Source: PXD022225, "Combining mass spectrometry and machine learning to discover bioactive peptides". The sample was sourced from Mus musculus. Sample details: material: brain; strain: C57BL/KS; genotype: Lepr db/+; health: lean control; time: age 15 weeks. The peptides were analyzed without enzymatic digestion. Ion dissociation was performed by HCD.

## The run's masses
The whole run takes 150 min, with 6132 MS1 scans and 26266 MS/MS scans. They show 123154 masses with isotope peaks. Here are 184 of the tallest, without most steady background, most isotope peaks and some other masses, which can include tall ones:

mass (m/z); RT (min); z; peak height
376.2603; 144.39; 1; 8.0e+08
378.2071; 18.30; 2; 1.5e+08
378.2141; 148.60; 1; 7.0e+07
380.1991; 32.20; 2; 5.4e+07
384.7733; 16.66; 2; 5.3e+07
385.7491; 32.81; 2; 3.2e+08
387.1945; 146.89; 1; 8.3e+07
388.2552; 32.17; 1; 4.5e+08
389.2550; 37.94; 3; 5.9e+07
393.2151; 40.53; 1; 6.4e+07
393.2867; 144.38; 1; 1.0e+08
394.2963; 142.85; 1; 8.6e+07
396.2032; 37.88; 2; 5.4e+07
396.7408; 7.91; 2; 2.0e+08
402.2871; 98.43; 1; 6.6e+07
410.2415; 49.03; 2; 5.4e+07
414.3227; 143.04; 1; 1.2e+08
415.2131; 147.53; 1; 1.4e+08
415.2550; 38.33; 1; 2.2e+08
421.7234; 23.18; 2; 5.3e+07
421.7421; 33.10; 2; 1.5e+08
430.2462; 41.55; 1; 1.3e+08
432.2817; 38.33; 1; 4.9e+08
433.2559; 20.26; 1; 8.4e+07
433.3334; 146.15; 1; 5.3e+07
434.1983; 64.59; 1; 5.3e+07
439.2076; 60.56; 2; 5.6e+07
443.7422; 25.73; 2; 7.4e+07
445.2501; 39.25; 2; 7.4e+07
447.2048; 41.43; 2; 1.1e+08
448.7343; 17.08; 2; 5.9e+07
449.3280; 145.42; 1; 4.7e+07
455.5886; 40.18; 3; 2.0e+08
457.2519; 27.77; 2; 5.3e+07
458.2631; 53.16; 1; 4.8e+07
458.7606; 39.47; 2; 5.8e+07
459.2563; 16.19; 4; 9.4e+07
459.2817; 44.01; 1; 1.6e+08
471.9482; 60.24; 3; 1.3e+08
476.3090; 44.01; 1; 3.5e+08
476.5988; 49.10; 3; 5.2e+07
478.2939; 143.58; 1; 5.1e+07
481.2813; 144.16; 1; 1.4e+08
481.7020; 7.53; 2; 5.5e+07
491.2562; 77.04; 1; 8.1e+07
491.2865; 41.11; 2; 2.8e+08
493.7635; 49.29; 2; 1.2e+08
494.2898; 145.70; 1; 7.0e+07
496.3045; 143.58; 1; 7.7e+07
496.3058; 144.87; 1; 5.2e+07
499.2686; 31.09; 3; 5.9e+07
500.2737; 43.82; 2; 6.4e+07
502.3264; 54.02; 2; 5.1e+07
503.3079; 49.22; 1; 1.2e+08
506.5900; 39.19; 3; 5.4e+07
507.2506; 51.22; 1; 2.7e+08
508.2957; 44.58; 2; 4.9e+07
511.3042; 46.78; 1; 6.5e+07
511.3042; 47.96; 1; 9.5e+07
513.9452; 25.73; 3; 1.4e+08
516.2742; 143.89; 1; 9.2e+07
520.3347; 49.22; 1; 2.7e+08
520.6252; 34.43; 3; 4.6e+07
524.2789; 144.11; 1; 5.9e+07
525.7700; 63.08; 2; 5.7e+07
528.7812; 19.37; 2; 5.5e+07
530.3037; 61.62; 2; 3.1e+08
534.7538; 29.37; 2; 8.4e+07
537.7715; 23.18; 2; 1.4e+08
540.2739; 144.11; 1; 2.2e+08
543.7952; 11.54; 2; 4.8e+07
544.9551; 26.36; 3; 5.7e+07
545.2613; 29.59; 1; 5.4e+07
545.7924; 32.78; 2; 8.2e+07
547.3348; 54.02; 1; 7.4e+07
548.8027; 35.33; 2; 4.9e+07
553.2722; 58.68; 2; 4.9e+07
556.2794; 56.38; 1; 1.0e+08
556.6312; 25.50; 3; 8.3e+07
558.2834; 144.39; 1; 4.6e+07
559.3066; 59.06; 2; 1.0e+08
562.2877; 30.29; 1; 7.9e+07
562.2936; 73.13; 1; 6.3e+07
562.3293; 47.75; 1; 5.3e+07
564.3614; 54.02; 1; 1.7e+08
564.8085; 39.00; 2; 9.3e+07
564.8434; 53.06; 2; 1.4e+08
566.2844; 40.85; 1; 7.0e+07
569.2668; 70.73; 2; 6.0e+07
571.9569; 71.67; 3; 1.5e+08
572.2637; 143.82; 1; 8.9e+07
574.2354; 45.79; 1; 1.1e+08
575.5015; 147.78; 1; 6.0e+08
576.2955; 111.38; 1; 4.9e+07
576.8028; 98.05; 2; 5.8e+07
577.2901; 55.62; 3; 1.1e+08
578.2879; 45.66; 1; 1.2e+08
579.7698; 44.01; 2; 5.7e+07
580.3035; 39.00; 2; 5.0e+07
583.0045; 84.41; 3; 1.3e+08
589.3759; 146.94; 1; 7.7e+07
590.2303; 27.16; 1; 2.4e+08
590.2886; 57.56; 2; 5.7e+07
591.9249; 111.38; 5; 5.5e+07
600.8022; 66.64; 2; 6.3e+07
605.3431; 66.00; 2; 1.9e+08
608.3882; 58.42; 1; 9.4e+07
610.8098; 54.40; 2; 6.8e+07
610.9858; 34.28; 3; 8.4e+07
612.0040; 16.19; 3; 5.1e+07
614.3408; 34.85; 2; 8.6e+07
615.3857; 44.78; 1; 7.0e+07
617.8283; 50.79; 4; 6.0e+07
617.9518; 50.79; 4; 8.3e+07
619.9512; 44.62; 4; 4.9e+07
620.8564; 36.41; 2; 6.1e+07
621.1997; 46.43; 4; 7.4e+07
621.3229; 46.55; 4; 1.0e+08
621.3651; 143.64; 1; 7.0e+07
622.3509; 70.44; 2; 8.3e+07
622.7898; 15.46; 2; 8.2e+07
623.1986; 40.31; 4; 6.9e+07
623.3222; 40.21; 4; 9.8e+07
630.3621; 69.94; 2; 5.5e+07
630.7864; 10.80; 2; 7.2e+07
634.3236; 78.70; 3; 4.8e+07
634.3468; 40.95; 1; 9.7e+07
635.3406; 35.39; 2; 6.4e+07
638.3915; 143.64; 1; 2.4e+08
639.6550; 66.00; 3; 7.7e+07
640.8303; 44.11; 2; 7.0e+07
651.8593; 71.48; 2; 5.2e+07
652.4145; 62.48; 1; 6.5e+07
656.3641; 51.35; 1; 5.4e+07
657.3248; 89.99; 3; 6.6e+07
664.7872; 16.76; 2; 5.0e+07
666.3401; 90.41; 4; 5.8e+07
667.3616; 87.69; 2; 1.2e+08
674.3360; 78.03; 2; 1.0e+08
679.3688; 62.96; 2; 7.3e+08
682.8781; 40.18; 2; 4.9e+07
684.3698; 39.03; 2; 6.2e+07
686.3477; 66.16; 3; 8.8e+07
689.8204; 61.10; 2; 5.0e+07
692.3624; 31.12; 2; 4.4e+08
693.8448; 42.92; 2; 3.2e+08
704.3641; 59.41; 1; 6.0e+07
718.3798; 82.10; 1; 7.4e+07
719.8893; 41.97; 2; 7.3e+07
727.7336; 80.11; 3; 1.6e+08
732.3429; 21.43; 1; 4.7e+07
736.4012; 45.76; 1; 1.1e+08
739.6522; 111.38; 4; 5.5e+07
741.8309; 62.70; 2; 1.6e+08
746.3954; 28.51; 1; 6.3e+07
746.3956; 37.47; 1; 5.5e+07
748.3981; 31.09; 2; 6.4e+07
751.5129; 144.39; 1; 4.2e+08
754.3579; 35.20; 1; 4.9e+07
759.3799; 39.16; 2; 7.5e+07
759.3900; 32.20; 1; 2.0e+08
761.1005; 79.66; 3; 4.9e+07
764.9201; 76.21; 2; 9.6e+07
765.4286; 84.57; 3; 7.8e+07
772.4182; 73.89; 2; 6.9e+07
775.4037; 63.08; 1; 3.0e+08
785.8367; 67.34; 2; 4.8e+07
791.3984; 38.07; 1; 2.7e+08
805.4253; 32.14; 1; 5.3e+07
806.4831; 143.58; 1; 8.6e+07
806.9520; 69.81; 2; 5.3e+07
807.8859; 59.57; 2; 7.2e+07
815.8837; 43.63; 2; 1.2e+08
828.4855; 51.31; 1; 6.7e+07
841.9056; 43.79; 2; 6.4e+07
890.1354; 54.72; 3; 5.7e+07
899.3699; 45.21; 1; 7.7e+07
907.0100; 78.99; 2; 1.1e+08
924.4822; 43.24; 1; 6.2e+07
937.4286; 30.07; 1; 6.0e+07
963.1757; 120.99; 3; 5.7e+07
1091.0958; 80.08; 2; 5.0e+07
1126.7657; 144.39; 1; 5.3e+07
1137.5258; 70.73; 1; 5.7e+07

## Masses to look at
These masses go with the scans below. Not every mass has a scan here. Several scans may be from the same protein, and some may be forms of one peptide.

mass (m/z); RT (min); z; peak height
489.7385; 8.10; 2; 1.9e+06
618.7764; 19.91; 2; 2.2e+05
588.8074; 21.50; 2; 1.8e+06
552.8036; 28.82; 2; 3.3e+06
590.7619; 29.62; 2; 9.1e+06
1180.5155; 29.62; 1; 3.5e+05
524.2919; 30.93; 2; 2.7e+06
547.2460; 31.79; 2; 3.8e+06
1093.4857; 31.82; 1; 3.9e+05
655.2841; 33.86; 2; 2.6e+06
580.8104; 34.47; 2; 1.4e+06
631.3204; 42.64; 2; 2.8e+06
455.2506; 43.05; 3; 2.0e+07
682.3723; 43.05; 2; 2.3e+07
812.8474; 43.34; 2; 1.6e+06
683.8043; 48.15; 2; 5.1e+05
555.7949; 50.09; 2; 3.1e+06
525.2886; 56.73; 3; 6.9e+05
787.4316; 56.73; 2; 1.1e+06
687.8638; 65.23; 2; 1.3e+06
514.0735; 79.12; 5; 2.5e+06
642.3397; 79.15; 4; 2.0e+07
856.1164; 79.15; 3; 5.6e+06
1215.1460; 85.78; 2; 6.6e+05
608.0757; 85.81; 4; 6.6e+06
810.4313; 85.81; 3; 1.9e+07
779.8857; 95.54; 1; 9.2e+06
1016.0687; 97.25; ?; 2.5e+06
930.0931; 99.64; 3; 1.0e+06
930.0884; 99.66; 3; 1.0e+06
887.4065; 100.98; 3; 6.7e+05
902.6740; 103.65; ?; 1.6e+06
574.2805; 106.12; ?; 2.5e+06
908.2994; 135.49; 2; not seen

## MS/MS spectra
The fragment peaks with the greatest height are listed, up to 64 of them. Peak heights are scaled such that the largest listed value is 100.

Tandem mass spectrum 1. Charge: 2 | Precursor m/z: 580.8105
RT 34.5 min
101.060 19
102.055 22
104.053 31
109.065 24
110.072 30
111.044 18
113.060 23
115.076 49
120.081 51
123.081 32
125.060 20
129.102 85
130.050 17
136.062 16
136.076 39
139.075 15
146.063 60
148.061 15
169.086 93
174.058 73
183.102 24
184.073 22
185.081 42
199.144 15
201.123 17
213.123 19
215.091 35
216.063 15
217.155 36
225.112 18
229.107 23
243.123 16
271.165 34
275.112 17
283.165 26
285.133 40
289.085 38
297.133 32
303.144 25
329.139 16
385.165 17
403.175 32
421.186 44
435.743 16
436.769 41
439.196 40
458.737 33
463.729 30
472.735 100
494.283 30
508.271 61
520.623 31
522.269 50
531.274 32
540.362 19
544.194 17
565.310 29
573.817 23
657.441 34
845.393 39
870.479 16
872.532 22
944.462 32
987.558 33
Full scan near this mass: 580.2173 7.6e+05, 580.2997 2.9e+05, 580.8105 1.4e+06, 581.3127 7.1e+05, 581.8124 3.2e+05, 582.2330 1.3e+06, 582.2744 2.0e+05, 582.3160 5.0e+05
Assignments: 217.155 -> y2, 657.441 -> y6, 872.532 -> y8, 436.769 -> y8^2, 987.558 -> y9, 494.283 -> y9^2, 174.058 -> b1, 289.085 -> b2, 845.393 -> b7, 944.462 -> b8, 472.735 -> b8^2, 522.269 -> b9^2, 199.144 -> y2-H2O, 463.729 -> b8-H2O^2, 146.063 -> a1, 104.053 -> M immonium
Top candidate: (ac)-MDSQGRKVVV (firm)

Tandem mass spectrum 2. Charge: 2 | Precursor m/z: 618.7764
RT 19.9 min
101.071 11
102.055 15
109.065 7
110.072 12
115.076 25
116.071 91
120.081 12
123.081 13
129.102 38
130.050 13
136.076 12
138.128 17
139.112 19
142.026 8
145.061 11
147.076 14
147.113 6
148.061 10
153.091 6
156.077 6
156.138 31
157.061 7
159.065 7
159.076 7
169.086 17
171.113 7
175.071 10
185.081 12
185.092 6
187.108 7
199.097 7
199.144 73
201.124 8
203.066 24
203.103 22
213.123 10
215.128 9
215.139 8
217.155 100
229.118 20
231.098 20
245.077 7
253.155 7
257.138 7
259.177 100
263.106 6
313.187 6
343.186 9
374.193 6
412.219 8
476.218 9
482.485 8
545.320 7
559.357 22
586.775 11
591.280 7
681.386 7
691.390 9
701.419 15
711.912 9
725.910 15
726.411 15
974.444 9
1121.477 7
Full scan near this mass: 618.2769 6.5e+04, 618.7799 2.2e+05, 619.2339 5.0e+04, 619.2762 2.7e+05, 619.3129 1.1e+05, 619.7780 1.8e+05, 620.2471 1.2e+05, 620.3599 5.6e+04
Assignments: 116.071 -> y1, 263.106 -> y2, 591.280 -> y5, 203.066 -> b2, 974.444 -> b9, 1121.477 -> b10, 175.071 -> a2, 586.775 -> parent-CH4SO^2, 101.071 -> Q immonium, 102.055 -> E immonium
Top candidate: SDSDQIKEAM(ox)P (tentative)

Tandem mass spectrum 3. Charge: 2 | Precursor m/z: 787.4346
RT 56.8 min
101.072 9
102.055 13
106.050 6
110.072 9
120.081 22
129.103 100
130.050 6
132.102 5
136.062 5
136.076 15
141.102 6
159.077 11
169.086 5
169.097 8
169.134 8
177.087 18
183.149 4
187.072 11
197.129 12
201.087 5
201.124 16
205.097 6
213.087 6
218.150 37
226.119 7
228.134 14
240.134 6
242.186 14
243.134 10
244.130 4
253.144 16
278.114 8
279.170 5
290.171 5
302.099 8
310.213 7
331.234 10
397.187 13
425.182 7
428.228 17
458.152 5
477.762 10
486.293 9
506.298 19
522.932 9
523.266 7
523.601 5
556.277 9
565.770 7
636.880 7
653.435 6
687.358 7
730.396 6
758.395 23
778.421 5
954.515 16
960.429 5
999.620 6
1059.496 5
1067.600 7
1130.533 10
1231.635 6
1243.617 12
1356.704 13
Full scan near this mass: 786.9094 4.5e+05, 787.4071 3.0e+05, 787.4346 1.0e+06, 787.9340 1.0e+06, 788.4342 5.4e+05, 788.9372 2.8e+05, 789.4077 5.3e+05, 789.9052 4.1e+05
Assignments: 218.150 -> y2, 331.234 -> y3, 999.620 -> y9, 636.880 -> y12^2, 187.072 -> b2, 302.099 -> b3, 960.429 -> b9, 1059.496 -> b10, 1130.533 -> b11, 565.770 -> b11^2, 1243.617 -> b12, 1356.704 -> b13, 201.124 -> y2-NH3, 458.152 -> b5-H2O, 159.077 -> a2, 778.421 -> parent-H2O^2, 101.072 -> Q immonium, 102.055 -> E immonium
Top candidate: DADSSVEKQVALLKA (good)

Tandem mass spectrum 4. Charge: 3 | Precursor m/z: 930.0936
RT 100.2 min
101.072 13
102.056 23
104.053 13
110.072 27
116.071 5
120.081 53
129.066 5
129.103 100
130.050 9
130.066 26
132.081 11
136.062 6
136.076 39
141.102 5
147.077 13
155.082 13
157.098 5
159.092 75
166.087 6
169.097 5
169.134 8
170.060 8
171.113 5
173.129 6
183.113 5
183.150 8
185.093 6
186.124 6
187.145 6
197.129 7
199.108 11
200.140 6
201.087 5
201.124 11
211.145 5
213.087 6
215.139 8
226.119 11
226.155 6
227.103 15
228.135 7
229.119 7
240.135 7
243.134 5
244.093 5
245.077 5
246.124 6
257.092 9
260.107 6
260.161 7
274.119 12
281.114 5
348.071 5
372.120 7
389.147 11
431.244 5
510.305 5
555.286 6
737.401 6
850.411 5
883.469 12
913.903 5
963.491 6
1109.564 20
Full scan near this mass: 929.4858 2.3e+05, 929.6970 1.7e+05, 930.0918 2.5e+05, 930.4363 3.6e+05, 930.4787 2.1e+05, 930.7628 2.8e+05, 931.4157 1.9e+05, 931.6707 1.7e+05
Assignments: 147.077 -> y1, 260.161 -> y2, 510.305 -> y4, 883.469 -> y7, 1109.564 -> y9, 555.286 -> y9^2, 274.119 -> b2, 389.147 -> b3, 129.066 -> y1-H2O, 130.050 -> y1-NH3, 243.134 -> y2-NH3, 246.124 -> a2, 737.401 -> PFEHLL internal, 101.072 -> Q immonium, 102.056 -> E immonium, 104.053 -> M immonium, 110.072 -> H immonium, 120.081 -> F immonium, 159.092 -> W immonium
Top candidate: WSDWSDSDQIKEAMPEPFEHLLQ (good)

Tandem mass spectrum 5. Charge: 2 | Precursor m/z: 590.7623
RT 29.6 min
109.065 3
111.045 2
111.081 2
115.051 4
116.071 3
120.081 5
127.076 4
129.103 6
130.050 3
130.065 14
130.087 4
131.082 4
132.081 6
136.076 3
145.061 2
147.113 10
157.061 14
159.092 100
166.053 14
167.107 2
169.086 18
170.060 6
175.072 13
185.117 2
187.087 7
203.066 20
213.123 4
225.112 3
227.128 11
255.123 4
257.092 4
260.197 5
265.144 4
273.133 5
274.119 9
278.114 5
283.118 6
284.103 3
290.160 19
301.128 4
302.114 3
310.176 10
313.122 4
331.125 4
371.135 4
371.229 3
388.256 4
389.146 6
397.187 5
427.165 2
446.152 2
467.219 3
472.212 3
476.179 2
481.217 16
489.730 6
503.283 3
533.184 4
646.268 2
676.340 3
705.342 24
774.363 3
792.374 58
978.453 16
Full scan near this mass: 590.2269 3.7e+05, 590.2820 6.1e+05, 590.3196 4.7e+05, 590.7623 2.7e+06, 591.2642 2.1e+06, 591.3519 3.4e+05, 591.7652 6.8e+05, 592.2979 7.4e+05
Assignments: 147.113 -> y1, 260.197 -> y2, 388.256 -> y3, 503.283 -> y4, 705.342 -> y6, 792.374 -> y7, 978.453 -> y8, 489.730 -> y8^2, 203.066 -> b2, 389.146 -> b3, 476.179 -> b4, 129.103 -> y1-H2O, 130.087 -> y1-NH3, 371.229 -> y3-NH3, 774.363 -> y7-H2O, 481.217 -> y8-NH3^2, 371.135 -> b3-H2O, 175.072 -> a2, 274.119 -> WS internal, 302.114 -> DW internal, 331.125 -> SDQ internal, 446.152 -> DSDQ internal, 159.092 -> W immonium
Top candidate: SDWSDSDQIK (firm)

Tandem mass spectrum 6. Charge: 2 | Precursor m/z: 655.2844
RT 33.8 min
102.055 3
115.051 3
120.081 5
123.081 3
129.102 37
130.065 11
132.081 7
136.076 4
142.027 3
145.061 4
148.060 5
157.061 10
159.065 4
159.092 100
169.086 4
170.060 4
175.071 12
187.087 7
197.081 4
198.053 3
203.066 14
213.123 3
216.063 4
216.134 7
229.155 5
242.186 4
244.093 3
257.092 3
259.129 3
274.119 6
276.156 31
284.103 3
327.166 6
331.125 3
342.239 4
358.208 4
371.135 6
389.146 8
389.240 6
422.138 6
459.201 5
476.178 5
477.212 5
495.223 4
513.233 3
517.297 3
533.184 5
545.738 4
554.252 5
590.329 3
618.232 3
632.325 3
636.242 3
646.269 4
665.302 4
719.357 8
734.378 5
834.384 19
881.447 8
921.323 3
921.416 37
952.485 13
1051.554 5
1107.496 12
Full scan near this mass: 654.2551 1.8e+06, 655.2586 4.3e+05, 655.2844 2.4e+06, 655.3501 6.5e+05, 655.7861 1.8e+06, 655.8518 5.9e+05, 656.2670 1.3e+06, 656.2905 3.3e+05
Against scan 5, the neutral mass is about 129.04 Da heavier. Shared peaks include that scan's b2, b3 and b4. Moved by the same mass: scan 5's y1 to 276.156 (y2 here), y2 to 389.240 (y3 here), y3 to 517.297 (y4 here), y4 to 632.325 (y5 here), y6 to 834.384 (y7 here).
Assignments: 148.060 -> y1, 276.156 -> y2, 389.240 -> y3, 517.297 -> y4, 632.325 -> y5, 719.357 -> y6, 834.384 -> y7, 921.416 -> y8, 1107.496 -> y9, 554.252 -> y9^2, 203.066 -> b2, 389.146 -> b3, 476.178 -> b4, 921.323 -> b8, 259.129 -> y2-NH3, 545.738 -> y9-NH3^2, 371.135 -> b3-H2O, 175.071 -> a2, 646.269 -> parent-H2O^2, 242.186 -> IK internal, 244.093 -> DQ internal, 274.119 -> WS internal, 331.125 -> SDQ internal, 102.055 -> E immonium, 159.092 -> W immonium
Top candidate: SDWSDSDQIKE (firm)

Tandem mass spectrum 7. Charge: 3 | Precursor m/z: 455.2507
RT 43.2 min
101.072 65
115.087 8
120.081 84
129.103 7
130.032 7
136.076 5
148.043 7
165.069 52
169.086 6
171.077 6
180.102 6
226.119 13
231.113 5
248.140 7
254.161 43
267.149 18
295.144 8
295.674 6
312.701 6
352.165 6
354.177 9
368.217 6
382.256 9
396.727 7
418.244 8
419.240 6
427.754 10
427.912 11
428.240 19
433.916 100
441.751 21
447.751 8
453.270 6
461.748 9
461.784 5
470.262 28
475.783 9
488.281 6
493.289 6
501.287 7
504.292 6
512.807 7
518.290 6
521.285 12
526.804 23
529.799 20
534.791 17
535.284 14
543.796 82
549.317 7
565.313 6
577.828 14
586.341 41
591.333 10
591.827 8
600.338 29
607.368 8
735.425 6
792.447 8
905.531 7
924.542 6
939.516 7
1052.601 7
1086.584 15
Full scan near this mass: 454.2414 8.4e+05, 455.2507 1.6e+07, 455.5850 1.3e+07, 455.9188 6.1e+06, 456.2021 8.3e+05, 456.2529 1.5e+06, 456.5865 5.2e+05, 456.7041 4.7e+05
Assignments: 165.069 -> y1, 254.161 -> b2, 382.256 -> b3, 607.368 -> b5, 735.425 -> b6, 368.217 -> b6^2, 441.751 -> b7^2, 1086.584 -> b9, 543.796 -> b9^2, 600.338 -> b10^2, 418.244 -> y4-CH4SO, 565.313 -> y5-CH4SO, 295.674 -> b5-NH3^2, 534.791 -> b9-H2O^2, 535.284 -> b9-NH3^2, 591.333 -> b10-H2O^2, 591.827 -> b10-NH3^2, 433.916 -> parent-CH4SO^3, 226.119 -> PQ internal, 267.149 -> FF-CO internal, 295.144 -> FF internal, 352.165 -> FFG internal, 354.177 -> PQQ internal, 101.072 -> Q immonium, 120.081 -> F immonium
Top candidate: RPKPQQFFGLM(ox)-(amid) (good)

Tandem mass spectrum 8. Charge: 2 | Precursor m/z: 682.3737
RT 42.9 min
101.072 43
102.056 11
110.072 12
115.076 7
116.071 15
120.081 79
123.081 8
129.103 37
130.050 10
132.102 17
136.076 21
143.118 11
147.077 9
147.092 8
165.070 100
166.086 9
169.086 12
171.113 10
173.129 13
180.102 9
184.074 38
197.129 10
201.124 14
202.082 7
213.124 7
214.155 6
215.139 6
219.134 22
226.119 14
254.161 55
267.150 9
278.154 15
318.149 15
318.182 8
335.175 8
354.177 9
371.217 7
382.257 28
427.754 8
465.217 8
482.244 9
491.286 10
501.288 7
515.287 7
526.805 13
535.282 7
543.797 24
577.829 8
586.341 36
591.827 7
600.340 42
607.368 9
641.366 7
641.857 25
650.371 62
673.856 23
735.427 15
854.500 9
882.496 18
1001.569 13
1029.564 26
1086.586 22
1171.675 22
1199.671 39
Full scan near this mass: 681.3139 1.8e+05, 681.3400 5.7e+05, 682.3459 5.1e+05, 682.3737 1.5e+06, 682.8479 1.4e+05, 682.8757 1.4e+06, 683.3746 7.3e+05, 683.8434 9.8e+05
The same neutral mass as scan 7, at another charge and at about the same time. The peaks in common include scan 7's b2, b3, b5, b6, b9, b9^2, b10^2 and y1.
Assignments: 165.070 -> y1, 278.154 -> y2, 335.175 -> y3, 482.244 -> y4, 254.161 -> b2, 382.257 -> b3, 607.368 -> b5, 735.427 -> b6, 882.496 -> b7, 1029.564 -> b8, 515.287 -> b8^2, 1086.586 -> b9, 543.797 -> b9^2, 1199.671 -> b10, 600.340 -> b10^2, 214.155 -> y2-CH4SO, 535.282 -> b9-NH3^2, 591.827 -> b10-NH3^2, 854.500 -> a7, 1001.569 -> a8, 1171.675 -> a10, 650.371 -> parent-CH4SO^2, 673.856 -> parent-NH3^2, 143.118 -> GL-CO internal, 171.113 -> GL internal, 226.119 -> PQ internal, 318.182 -> FGL internal, 354.177 -> PQQ internal, 101.072 -> Q immonium, 120.081 -> F immonium
Top candidate: RPKPQQFFGLM(ox)-(amid) (firm)

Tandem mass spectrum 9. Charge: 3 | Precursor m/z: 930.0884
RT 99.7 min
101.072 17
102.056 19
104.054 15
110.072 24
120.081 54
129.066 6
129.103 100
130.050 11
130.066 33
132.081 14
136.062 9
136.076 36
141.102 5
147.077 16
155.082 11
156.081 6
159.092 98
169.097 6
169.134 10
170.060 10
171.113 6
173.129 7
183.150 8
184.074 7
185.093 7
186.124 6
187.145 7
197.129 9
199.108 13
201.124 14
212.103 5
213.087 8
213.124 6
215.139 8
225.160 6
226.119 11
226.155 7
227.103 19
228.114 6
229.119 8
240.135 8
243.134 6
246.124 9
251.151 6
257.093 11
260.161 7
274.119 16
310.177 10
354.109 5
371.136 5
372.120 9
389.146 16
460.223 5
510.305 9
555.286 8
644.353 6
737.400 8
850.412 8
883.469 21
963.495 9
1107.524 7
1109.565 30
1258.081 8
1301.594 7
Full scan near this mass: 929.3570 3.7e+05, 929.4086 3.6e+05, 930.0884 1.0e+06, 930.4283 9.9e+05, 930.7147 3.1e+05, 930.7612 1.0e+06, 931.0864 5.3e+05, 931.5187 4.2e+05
Same precursor as scan 4. The peaks in common include scan 4's b2, b3, y1, y2, y4, y7, y9 and y9^2.
Assignments: 147.077 -> y1, 260.161 -> y2, 510.305 -> y4, 883.469 -> y7, 1109.565 -> y9, 555.286 -> y9^2, 1107.524 -> y19^2, 1258.081 -> y21^2, 1301.594 -> y22^2, 274.119 -> b2, 389.146 -> b3, 129.066 -> y1-H2O, 130.050 -> y1-NH3, 243.134 -> y2-NH3, 371.136 -> b3-H2O, 246.124 -> a2, 199.108 -> PE-CO internal, 227.103 -> PE internal, 251.151 -> HL internal, 460.223 -> KEAM internal, 737.400 -> PFEHLL internal, 101.072 -> Q immonium, 102.056 -> E immonium, 104.054 -> M immonium, 110.072 -> H immonium, 120.081 -> F immonium, 159.092 -> W immonium
Top candidate: WSDWSDSDQIKEAMPEPFEHLLQ (good)

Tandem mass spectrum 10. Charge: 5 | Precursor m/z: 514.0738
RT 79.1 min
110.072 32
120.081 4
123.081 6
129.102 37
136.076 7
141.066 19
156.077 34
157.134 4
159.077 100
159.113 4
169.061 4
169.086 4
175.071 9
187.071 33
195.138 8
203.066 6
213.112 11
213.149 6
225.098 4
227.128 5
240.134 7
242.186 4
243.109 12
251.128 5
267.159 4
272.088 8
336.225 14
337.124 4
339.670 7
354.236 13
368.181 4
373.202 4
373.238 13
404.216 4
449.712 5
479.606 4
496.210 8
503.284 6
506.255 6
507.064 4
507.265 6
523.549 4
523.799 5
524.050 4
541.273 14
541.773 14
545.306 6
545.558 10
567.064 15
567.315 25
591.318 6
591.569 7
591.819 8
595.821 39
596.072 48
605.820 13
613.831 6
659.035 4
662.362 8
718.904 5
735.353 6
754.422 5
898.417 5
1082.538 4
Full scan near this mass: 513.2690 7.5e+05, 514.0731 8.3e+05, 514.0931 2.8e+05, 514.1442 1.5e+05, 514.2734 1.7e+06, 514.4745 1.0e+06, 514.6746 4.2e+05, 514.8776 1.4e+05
Assignments: 156.077 -> y1, 243.109 -> y2, 541.273 -> y5, 339.670 -> y6^2, 735.353 -> y7, 368.181 -> y7^2, 898.417 -> y8, 449.712 -> y8^2, 506.255 -> y9^2, 1082.538 -> y10, 541.773 -> y10^2, 605.820 -> y11^2, 404.216 -> y11^3, 662.362 -> y12^2, 718.904 -> y13^2, 479.606 -> y13^3, 754.422 -> y14^2, 503.284 -> y14^3, 187.071 -> b2, 225.098 -> y2-H2O, 169.061 -> b2-H2O, 159.077 -> a2, 175.071 -> SS internal, 203.066 -> DS internal, 242.186 -> LK internal, 110.072 -> H immonium, 136.076 -> Y immonium
Top candidate: DADSSVEKQVALLKALYGHGQISH (firm)

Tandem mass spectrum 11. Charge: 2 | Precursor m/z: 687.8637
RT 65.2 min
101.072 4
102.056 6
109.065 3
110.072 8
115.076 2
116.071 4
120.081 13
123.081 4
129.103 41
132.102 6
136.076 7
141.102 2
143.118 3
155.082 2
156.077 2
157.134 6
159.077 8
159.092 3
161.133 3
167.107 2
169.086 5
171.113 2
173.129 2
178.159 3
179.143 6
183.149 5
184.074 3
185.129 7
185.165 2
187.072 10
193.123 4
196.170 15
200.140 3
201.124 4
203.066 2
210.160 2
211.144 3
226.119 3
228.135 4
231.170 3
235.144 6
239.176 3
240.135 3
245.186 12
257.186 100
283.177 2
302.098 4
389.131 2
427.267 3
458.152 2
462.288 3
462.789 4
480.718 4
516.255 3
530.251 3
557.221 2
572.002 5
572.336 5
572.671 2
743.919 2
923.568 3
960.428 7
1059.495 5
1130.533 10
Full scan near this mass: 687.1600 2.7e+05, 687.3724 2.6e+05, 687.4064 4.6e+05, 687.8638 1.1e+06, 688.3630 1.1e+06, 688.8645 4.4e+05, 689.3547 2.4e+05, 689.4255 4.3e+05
Relative to scan 3, the neutral mass is about 199.14 Da lighter. The peaks in common include scan 3's b2, b3, b9, b10 and b11.
Assignments: 132.102 -> y1, 245.186 -> y2, 187.072 -> b2, 302.098 -> b3, 389.131 -> b4, 960.428 -> b9, 480.718 -> b9^2, 1059.495 -> b10, 530.251 -> b10^2, 1130.533 -> b11, 458.152 -> b5-H2O, 557.221 -> b6-H2O, 159.077 -> a2, 101.072 -> Q immonium, 102.056 -> E immonium
Top candidate: DADSSVEKQVALL (firm)

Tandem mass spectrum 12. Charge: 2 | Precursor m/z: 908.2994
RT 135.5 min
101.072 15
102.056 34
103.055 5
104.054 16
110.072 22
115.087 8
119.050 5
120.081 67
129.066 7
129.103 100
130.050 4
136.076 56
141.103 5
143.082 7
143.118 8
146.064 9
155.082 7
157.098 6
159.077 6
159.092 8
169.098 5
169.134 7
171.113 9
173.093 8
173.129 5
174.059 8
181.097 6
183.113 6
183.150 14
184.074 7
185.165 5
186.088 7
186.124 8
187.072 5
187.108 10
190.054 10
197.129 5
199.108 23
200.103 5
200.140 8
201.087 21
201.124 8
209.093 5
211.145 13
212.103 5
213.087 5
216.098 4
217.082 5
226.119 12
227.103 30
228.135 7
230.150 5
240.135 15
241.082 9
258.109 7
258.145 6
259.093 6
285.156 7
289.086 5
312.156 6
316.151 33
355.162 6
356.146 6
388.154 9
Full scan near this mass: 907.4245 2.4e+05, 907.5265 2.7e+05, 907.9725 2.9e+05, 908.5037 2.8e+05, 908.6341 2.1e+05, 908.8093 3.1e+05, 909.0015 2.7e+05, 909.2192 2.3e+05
Assignments: nothing assigned
Top candidate: unknown

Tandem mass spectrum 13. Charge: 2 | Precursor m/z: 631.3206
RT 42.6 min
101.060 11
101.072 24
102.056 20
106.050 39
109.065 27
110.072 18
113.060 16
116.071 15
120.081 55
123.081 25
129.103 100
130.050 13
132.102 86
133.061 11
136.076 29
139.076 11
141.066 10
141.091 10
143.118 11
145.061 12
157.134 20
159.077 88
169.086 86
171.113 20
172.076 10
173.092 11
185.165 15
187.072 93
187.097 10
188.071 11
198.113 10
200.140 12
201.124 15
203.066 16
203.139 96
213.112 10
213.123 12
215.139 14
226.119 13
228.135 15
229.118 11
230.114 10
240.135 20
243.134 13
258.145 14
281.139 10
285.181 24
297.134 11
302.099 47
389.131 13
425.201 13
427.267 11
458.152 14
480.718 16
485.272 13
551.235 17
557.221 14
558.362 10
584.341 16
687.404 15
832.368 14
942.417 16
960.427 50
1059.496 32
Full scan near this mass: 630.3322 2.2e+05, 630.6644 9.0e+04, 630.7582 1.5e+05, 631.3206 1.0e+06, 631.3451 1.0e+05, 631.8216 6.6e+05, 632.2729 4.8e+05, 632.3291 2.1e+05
Compared with scan 11, this peptide measures about 113.09 Da lighter. Shared peaks include scan 11's b2, b3, b4, b9, b9^2, b10 and y1.
Assignments: 132.102 -> y1, 203.139 -> y2, 558.362 -> y5, 687.404 -> y6, 187.072 -> b2, 302.099 -> b3, 389.131 -> b4, 832.368 -> b8, 960.427 -> b9, 480.718 -> b9^2, 1059.496 -> b10, 458.152 -> b5-H2O, 557.221 -> b6-H2O, 942.417 -> b9-H2O, 159.077 -> a2, 427.267 -> KQVA internal, 485.272 -> VEKQ internal, 101.072 -> Q immonium, 102.056 -> E immonium
Top candidate: DADSSVEKQVAL (firm)

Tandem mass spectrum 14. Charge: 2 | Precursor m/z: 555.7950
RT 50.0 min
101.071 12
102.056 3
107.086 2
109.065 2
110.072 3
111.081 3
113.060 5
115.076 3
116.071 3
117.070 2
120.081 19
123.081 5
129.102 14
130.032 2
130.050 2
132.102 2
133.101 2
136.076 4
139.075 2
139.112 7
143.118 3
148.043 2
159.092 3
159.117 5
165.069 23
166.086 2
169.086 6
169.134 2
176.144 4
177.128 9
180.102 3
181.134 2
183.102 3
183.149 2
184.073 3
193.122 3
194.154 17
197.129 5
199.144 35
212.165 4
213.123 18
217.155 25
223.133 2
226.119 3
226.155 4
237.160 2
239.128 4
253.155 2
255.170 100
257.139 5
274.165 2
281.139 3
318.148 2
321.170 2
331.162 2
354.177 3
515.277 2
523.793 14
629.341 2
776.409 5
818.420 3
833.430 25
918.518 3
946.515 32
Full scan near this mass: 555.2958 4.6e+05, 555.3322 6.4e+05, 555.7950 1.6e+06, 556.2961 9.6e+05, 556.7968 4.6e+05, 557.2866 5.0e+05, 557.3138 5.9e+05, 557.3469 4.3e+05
Compared with scan 8, the neutral mass is about 253.16 Da lighter. The peaks in common include that scan's y1. Moved by the same mass: scan 8's b7 to 629.341 (b5 here), b8 to 776.409 (b6 here), b9 to 833.430 (b7 here), b10 to 946.515 (b8 here).
Assignments: 165.069 -> y1, 226.155 -> b2, 629.341 -> b5, 776.409 -> b6, 833.430 -> b7, 946.515 -> b8, 918.518 -> a8, 523.793 -> parent-CH4SO^2, 354.177 -> PQQ internal, 101.071 -> Q immonium, 120.081 -> F immonium
Top candidate: KPQQFFGLM(ox)-(amid) (firm)

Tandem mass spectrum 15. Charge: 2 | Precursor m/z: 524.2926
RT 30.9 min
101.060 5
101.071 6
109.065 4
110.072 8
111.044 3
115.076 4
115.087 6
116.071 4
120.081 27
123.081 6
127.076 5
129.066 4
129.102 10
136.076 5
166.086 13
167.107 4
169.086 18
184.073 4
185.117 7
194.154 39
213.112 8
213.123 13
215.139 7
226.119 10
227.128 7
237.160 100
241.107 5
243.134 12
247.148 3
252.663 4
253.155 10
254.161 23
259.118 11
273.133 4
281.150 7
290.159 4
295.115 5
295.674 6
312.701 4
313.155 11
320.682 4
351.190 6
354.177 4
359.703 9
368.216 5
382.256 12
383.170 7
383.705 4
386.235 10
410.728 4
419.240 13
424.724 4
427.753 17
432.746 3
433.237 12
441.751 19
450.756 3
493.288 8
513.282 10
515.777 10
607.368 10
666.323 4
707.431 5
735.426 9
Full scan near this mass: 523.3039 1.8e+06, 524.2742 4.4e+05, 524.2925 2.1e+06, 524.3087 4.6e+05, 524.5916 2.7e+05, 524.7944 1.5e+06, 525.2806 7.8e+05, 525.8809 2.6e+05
Compared with scan 7, this peptide measures about 316.16 Da lighter. Recurring here: that scan's b2, b3, b5, b6, b6^2 and b7^2.
Assignments: 166.086 -> y1, 313.155 -> y2, 666.323 -> y5, 254.161 -> b2, 382.256 -> b3, 607.368 -> b5, 735.426 -> b6, 368.216 -> b6^2, 441.751 -> b7^2, 295.674 -> b5-NH3^2, 359.703 -> b6-NH3^2, 432.746 -> b7-H2O^2, 433.237 -> b7-NH3^2, 707.431 -> a6, 515.777 -> parent-NH3^2, 354.177 -> PQQ internal, 101.071 -> Q immonium, 120.081 -> F immonium
Top candidate: RPKPQQFF (good)

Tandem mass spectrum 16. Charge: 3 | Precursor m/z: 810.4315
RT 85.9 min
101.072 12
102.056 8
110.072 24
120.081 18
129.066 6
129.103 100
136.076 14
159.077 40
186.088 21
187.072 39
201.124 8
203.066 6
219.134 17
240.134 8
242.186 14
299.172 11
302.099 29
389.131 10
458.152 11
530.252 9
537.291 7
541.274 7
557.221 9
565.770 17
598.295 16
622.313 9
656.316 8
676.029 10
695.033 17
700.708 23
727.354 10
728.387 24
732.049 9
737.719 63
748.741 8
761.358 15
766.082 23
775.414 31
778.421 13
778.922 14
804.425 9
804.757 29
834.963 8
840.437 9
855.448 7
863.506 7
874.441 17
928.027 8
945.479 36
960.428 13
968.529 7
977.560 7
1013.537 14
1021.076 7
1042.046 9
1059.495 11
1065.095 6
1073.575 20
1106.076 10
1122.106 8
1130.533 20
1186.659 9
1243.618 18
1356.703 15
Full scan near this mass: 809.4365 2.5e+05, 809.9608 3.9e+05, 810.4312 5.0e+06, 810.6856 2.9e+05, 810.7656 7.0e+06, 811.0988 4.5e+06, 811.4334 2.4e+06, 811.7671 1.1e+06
Relative to scan 10, the neutral mass is about 137.06 Da lighter. Recurring here: scan 10's b2. Moved by the same mass, divided by the ion's charge: scan 10's y7 to 598.295 (y6 here), y8 to 761.358 (y7 here), y10 to 945.479 (y9 here), y11^2 to 537.291 (y10^2 here).
Assignments: 219.134 -> y2, 541.274 -> y5, 598.295 -> y6, 761.358 -> y7, 874.441 -> y8, 945.479 -> y9, 1073.575 -> y10, 537.291 -> y10^2, 1186.659 -> y11, 863.506 -> y16^2, 928.027 -> y17^2, 977.560 -> y18^2, 1021.076 -> y19^2, 1122.106 -> y21^2, 187.072 -> b2, 302.099 -> b3, 389.131 -> b4, 960.428 -> b9, 1059.495 -> b10, 530.252 -> b10^2, 1130.533 -> b11, 565.770 -> b11^2, 1243.618 -> b12, 622.313 -> b12^2, 1356.703 -> b13, 778.421 -> b15^2, 834.963 -> b16^2, 1013.537 -> b19^2, 1042.046 -> b20^2, 1106.076 -> b21^2, 201.124 -> y2-H2O, 458.152 -> b5-H2O, 557.221 -> b6-H2O, 159.077 -> a2, 804.425 -> parent-H2O^3, 804.757 -> parent-NH3^3, 186.088 -> GQ internal, 203.066 -> DS internal, 242.186 -> LK internal, 299.172 -> QVA internal, 101.072 -> Q immonium, 102.056 -> E immonium, 110.072 -> H immonium, 136.076 -> Y immonium, 778.922 -> b15^2 M+1
Top candidate: DADSSVEKQVALLKALYGHGQIS (firm)

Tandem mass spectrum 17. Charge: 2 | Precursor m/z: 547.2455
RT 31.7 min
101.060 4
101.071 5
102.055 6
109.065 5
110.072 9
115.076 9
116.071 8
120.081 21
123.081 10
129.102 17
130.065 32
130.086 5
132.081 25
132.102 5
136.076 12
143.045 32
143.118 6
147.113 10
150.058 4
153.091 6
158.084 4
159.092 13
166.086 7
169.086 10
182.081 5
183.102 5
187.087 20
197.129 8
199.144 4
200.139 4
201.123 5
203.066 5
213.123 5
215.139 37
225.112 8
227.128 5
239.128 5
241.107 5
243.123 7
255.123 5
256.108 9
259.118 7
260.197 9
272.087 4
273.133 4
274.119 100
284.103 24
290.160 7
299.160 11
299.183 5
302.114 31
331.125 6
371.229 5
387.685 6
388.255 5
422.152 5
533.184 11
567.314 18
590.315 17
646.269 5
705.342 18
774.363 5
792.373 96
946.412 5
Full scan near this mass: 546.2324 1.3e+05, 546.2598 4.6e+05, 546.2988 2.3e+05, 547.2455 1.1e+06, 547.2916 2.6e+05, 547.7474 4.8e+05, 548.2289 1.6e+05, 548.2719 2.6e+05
Compared with scan 5, this peptide measures about 87.03 Da lighter. The peaks in common include that scan's y1, y2, y3, y6 and y7. Moved by the same mass: that scan's b3 to 302.114 (b2 here).
Assignments: 147.113 -> y1, 260.197 -> y2, 388.255 -> y3, 590.315 -> y5, 705.342 -> y6, 792.373 -> y7, 302.114 -> b2, 129.102 -> y1-H2O, 130.086 -> y1-NH3, 371.229 -> y3-NH3, 774.363 -> y7-H2O, 387.685 -> y7-H2O^2, 284.103 -> b2-H2O, 274.119 -> a2, 203.066 -> SD internal, 331.125 -> SDQ internal, 101.071 -> Q immonium, 159.092 -> W immonium
Top candidate: DWSDSDQIK (firm)

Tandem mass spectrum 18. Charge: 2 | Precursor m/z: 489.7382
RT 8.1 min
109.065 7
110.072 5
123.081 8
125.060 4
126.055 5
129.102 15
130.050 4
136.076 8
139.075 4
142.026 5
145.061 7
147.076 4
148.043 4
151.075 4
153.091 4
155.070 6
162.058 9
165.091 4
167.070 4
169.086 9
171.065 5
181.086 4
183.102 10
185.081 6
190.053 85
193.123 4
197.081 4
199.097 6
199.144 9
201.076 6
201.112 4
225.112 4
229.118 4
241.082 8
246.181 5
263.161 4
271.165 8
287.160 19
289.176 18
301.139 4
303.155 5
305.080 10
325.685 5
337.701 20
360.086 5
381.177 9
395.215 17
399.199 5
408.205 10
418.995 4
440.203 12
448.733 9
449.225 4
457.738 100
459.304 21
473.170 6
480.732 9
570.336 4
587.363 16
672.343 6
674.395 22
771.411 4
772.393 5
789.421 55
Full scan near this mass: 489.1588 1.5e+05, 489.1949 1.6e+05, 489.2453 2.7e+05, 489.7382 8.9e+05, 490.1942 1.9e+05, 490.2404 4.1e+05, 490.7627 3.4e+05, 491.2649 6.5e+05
Assignments: 246.181 -> y2, 459.304 -> y4, 587.363 -> y5, 674.395 -> y6, 337.701 -> y6^2, 789.421 -> y7, 395.215 -> y7^2, 190.053 -> b1, 305.080 -> b2, 570.336 -> y5-NH3, 771.411 -> y7-H2O, 772.393 -> y7-NH3, 241.082 -> b2-CH4SO, 162.058 -> a1, 457.738 -> parent-CH4SO^2, 480.732 -> parent-H2O^2
Top candidate: (ac)-M(ox)DSQGRKV (firm)

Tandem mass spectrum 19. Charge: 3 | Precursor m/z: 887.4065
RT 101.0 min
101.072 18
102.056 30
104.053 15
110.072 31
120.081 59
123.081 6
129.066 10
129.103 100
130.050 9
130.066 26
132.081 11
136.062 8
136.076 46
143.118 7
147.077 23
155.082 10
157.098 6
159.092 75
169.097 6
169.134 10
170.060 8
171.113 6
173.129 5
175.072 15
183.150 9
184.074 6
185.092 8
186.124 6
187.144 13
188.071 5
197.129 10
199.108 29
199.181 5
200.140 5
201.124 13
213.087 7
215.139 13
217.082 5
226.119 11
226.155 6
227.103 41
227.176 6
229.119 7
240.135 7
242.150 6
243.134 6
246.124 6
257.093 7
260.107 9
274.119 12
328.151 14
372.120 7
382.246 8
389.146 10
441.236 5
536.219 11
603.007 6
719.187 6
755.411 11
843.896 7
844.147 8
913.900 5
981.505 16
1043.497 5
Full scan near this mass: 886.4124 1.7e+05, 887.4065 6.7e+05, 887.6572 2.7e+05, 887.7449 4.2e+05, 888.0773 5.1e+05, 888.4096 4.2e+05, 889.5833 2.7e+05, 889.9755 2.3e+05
Relative to scan 9, this peptide measures about 128.05 Da lighter. Shared peaks include that scan's b2 and b3. Shifted by that mass, divided by the ion's charge: scan 9's y7 to 755.411 (y6 here), y9 to 981.505 (y8 here), y19^2 to 1043.497 (y18^2 here).
Assignments: 382.246 -> y3, 755.411 -> y6, 981.505 -> y8, 1043.497 -> y18^2, 274.119 -> b2, 389.146 -> b3, 227.176 -> y2-H2O, 246.124 -> a2, 101.072 -> Q immonium, 102.056 -> E immonium, 104.053 -> M immonium, 110.072 -> H immonium, 120.081 -> F immonium, 159.092 -> W immonium
Top candidate: WSDWSDSDQIKEAMPEPFEHLL (good)

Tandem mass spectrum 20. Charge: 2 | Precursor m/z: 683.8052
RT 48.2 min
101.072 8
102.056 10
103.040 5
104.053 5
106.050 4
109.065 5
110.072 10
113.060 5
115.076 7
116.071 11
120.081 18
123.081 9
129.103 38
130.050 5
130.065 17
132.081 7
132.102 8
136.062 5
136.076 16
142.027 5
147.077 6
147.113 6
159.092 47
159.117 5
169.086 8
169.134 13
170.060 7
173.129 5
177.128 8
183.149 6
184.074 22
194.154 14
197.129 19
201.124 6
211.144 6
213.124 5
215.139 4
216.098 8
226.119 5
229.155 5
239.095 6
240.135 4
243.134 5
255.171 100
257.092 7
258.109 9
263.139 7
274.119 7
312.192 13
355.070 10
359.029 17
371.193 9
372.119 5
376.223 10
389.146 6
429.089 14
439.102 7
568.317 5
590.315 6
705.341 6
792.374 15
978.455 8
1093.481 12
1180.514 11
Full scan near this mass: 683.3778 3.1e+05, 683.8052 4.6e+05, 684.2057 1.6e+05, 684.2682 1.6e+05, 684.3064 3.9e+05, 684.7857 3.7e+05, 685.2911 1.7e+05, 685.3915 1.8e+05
Compared with scan 5, this peptide measures about 186.09 Da heavier. The peaks in common include that scan's y1, y6, y7 and y8. Moved by the same mass: that scan's b2 to 389.146 (b3 here).
Assignments: 147.113 -> y1, 590.315 -> y5, 705.341 -> y6, 792.374 -> y7, 978.455 -> y8, 1093.481 -> y9, 1180.514 -> y10, 274.119 -> b2, 389.146 -> b3, 129.103 -> y1-H2O, 101.072 -> Q immonium, 159.092 -> W immonium
Top candidate: WSDWSDSDQIK (firm)

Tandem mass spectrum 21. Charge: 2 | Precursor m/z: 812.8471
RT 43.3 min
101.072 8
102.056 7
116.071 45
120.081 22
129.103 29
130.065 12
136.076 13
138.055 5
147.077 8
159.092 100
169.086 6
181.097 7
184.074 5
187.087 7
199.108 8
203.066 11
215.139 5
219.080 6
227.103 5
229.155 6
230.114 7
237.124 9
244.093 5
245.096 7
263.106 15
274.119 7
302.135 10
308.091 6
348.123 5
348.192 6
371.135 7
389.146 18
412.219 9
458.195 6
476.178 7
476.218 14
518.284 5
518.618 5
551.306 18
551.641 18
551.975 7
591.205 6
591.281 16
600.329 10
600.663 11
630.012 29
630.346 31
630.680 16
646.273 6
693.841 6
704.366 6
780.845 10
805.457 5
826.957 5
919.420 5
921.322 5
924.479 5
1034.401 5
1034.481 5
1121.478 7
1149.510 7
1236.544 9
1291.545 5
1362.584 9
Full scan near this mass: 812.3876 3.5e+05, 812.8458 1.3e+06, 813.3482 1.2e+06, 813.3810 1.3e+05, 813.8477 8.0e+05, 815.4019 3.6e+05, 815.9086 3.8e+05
Against scan 6, this peptide measures about 315.13 Da heavier. The peaks in common include scan 6's b2, b3, b4 and b8. Moved by the same mass: that scan's y2 to 591.281 (y5 here), y3 to 704.366 (y6 here), y6 to 1034.481 (y9 here), y7 to 1149.510 (y10 here), y8 to 1236.544 (y11 here).
Assignments: 116.071 -> y1, 263.106 -> y2, 591.281 -> y5, 704.366 -> y6, 1034.481 -> y9, 1149.510 -> y10, 1236.544 -> y11, 203.066 -> b2, 389.146 -> b3, 476.178 -> b4, 591.205 -> b5, 921.322 -> b8, 1034.401 -> b9, 1291.545 -> b11, 646.273 -> b11^2, 1362.584 -> b12, 199.108 -> y2-CH4SO, 245.096 -> y2-H2O, 371.135 -> b3-H2O, 780.845 -> parent-CH4SO^2, 348.123 -> EAM(ox) internal, 476.218 -> KEAM(ox) internal, 101.072 -> Q immonium, 102.056 -> E immonium, 159.092 -> W immonium
Top candidate: SDWSDSDQIKEAM(ox)P (firm)

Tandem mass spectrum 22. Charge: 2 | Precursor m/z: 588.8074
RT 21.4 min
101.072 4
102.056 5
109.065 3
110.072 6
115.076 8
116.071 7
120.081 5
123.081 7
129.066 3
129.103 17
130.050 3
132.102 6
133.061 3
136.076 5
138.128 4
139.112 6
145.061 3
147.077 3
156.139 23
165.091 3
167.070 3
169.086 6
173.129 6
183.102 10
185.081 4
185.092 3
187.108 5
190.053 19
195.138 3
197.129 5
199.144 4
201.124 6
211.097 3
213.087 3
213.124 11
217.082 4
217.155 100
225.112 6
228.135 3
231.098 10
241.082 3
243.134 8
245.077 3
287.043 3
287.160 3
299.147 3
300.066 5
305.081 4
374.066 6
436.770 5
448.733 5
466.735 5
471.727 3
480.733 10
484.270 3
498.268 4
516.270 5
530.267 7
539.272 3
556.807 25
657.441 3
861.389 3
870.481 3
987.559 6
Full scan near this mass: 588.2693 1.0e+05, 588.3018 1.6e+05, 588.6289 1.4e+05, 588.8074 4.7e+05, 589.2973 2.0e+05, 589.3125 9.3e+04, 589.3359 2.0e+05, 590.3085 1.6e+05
Against scan 1, the neutral mass is about 15.99 Da heavier. Recurring here: that scan's y2, y6, y8^2 and y9. Shifted by that mass, divided by the ion's charge: scan 1's b1 to 190.053, b2 to 305.081, b7 to 861.389, b8^2 to 480.733, b9^2 to 530.267.
Assignments: 217.155 -> y2, 657.441 -> y6, 436.770 -> y8^2, 987.559 -> y9, 190.053 -> b1, 305.081 -> b2, 861.389 -> b7, 480.733 -> b8^2, 530.267 -> b9^2, 199.144 -> y2-H2O, 241.082 -> b2-CH4SO, 471.727 -> b8-H2O^2, 556.807 -> parent-CH4SO^2, 101.072 -> Q immonium
Top candidate: (ac)-M(ox)DSQGRKVVV (firm)

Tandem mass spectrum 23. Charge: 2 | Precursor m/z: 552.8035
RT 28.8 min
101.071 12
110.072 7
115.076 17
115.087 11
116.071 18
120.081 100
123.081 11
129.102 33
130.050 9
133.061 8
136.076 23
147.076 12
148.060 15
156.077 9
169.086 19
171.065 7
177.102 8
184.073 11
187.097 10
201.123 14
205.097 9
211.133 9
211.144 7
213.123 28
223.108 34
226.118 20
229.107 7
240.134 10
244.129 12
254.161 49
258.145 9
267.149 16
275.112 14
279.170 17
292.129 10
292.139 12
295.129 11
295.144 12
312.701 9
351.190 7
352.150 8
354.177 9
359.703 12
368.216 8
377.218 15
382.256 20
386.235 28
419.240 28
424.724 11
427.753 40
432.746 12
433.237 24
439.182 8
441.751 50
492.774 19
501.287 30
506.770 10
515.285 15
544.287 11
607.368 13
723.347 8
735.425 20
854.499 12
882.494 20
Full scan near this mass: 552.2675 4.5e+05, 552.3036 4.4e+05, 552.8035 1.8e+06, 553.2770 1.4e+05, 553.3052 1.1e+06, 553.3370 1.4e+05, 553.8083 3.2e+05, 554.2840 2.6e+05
Compared with scan 15, the neutral mass is about 57.02 Da heavier. The peaks in common include that scan's b2, b3, b5, b6, b6^2 and b7^2. Shifted by that mass: scan 15's y1 to 223.108 (y2 here), y5 to 723.347 (y6 here).
Assignments: 223.108 -> y2, 723.347 -> y6, 254.161 -> b2, 382.256 -> b3, 607.368 -> b5, 735.425 -> b6, 368.216 -> b6^2, 882.494 -> b7, 441.751 -> b7^2, 515.285 -> b8^2, 205.097 -> y2-H2O, 359.703 -> b6-NH3^2, 432.746 -> b7-H2O^2, 433.237 -> b7-NH3^2, 506.770 -> b8-NH3^2, 854.499 -> a7, 544.287 -> parent-NH3^2, 354.177 -> PQQ internal, 101.071 -> Q immonium, 120.081 -> F immonium
Top candidate: RPKPQQFFG (firm)

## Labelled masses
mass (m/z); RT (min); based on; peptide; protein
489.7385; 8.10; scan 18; (ac)-M(ox)DSQGRKV; Actr2
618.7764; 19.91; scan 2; SDSDQIKEAM(ox)P (uncertain); Tac1, if the peptide is right
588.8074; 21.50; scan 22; (ac)-M(ox)DSQGRKVVV; Actr2
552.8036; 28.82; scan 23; RPKPQQFFG; Tac1
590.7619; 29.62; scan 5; SDWSDSDQIK; Tac1
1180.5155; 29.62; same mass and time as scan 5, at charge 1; SDWSDSDQIK; Tac1
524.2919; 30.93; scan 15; RPKPQQFF; Tac1
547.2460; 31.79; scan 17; DWSDSDQIK; Tac1
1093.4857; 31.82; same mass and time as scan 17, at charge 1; DWSDSDQIK; Tac1
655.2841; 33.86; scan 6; SDWSDSDQIKE; Tac1
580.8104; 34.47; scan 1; (ac)-MDSQGRKVVV; Actr2
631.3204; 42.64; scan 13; DADSSVEKQVAL; Tac1
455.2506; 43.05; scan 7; RPKPQQFFGLM(ox)-(amid); Tac1
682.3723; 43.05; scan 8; RPKPQQFFGLM(ox)-(amid); Tac1
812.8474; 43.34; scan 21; SDWSDSDQIKEAM(ox)P; Tac1
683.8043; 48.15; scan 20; WSDWSDSDQIK; Tac1
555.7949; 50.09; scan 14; KPQQFFGLM(ox)-(amid); Tac1
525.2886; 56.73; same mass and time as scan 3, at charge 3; DADSSVEKQVALLKA; Tac1
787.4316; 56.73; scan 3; DADSSVEKQVALLKA; Tac1
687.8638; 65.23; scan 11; DADSSVEKQVALL; Tac1
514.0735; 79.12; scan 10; DADSSVEKQVALLKALYGHGQISH; Tac1
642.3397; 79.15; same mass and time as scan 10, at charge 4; DADSSVEKQVALLKALYGHGQISH; Tac1
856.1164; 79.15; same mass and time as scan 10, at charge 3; DADSSVEKQVALLKALYGHGQISH; Tac1
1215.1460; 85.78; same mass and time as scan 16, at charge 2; DADSSVEKQVALLKALYGHGQIS; Tac1
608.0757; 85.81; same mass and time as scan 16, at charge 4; DADSSVEKQVALLKALYGHGQIS; Tac1
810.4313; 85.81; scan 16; DADSSVEKQVALLKALYGHGQIS; Tac1
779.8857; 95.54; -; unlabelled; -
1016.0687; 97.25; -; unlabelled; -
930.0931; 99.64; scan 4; WSDWSDSDQIKEAMPEPFEHLLQ; Tac1
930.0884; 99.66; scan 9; WSDWSDSDQIKEAMPEPFEHLLQ; Tac1
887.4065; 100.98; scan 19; WSDWSDSDQIKEAMPEPFEHLL; Tac1
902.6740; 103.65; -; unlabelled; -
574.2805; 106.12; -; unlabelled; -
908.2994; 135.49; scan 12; unlabelled; -

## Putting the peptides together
- Scans 1, 18 and 22: 2 peptides of Actin-related protein 2 (Actr2, P61161). These scans cover residues 1-10 of its 394 residues.
- Scans 3, 4, 5, 6, 7, 8, 9, 10, 11, 13, 14, 15, 16, 17, 19, 20, 21 and 23: 16 peptides of Protachykinin-1 (Tac1, P41539). These scans cover residues 31-53, 58-68 and 72-95 of its 130 residues. Scan 2 may belong here too.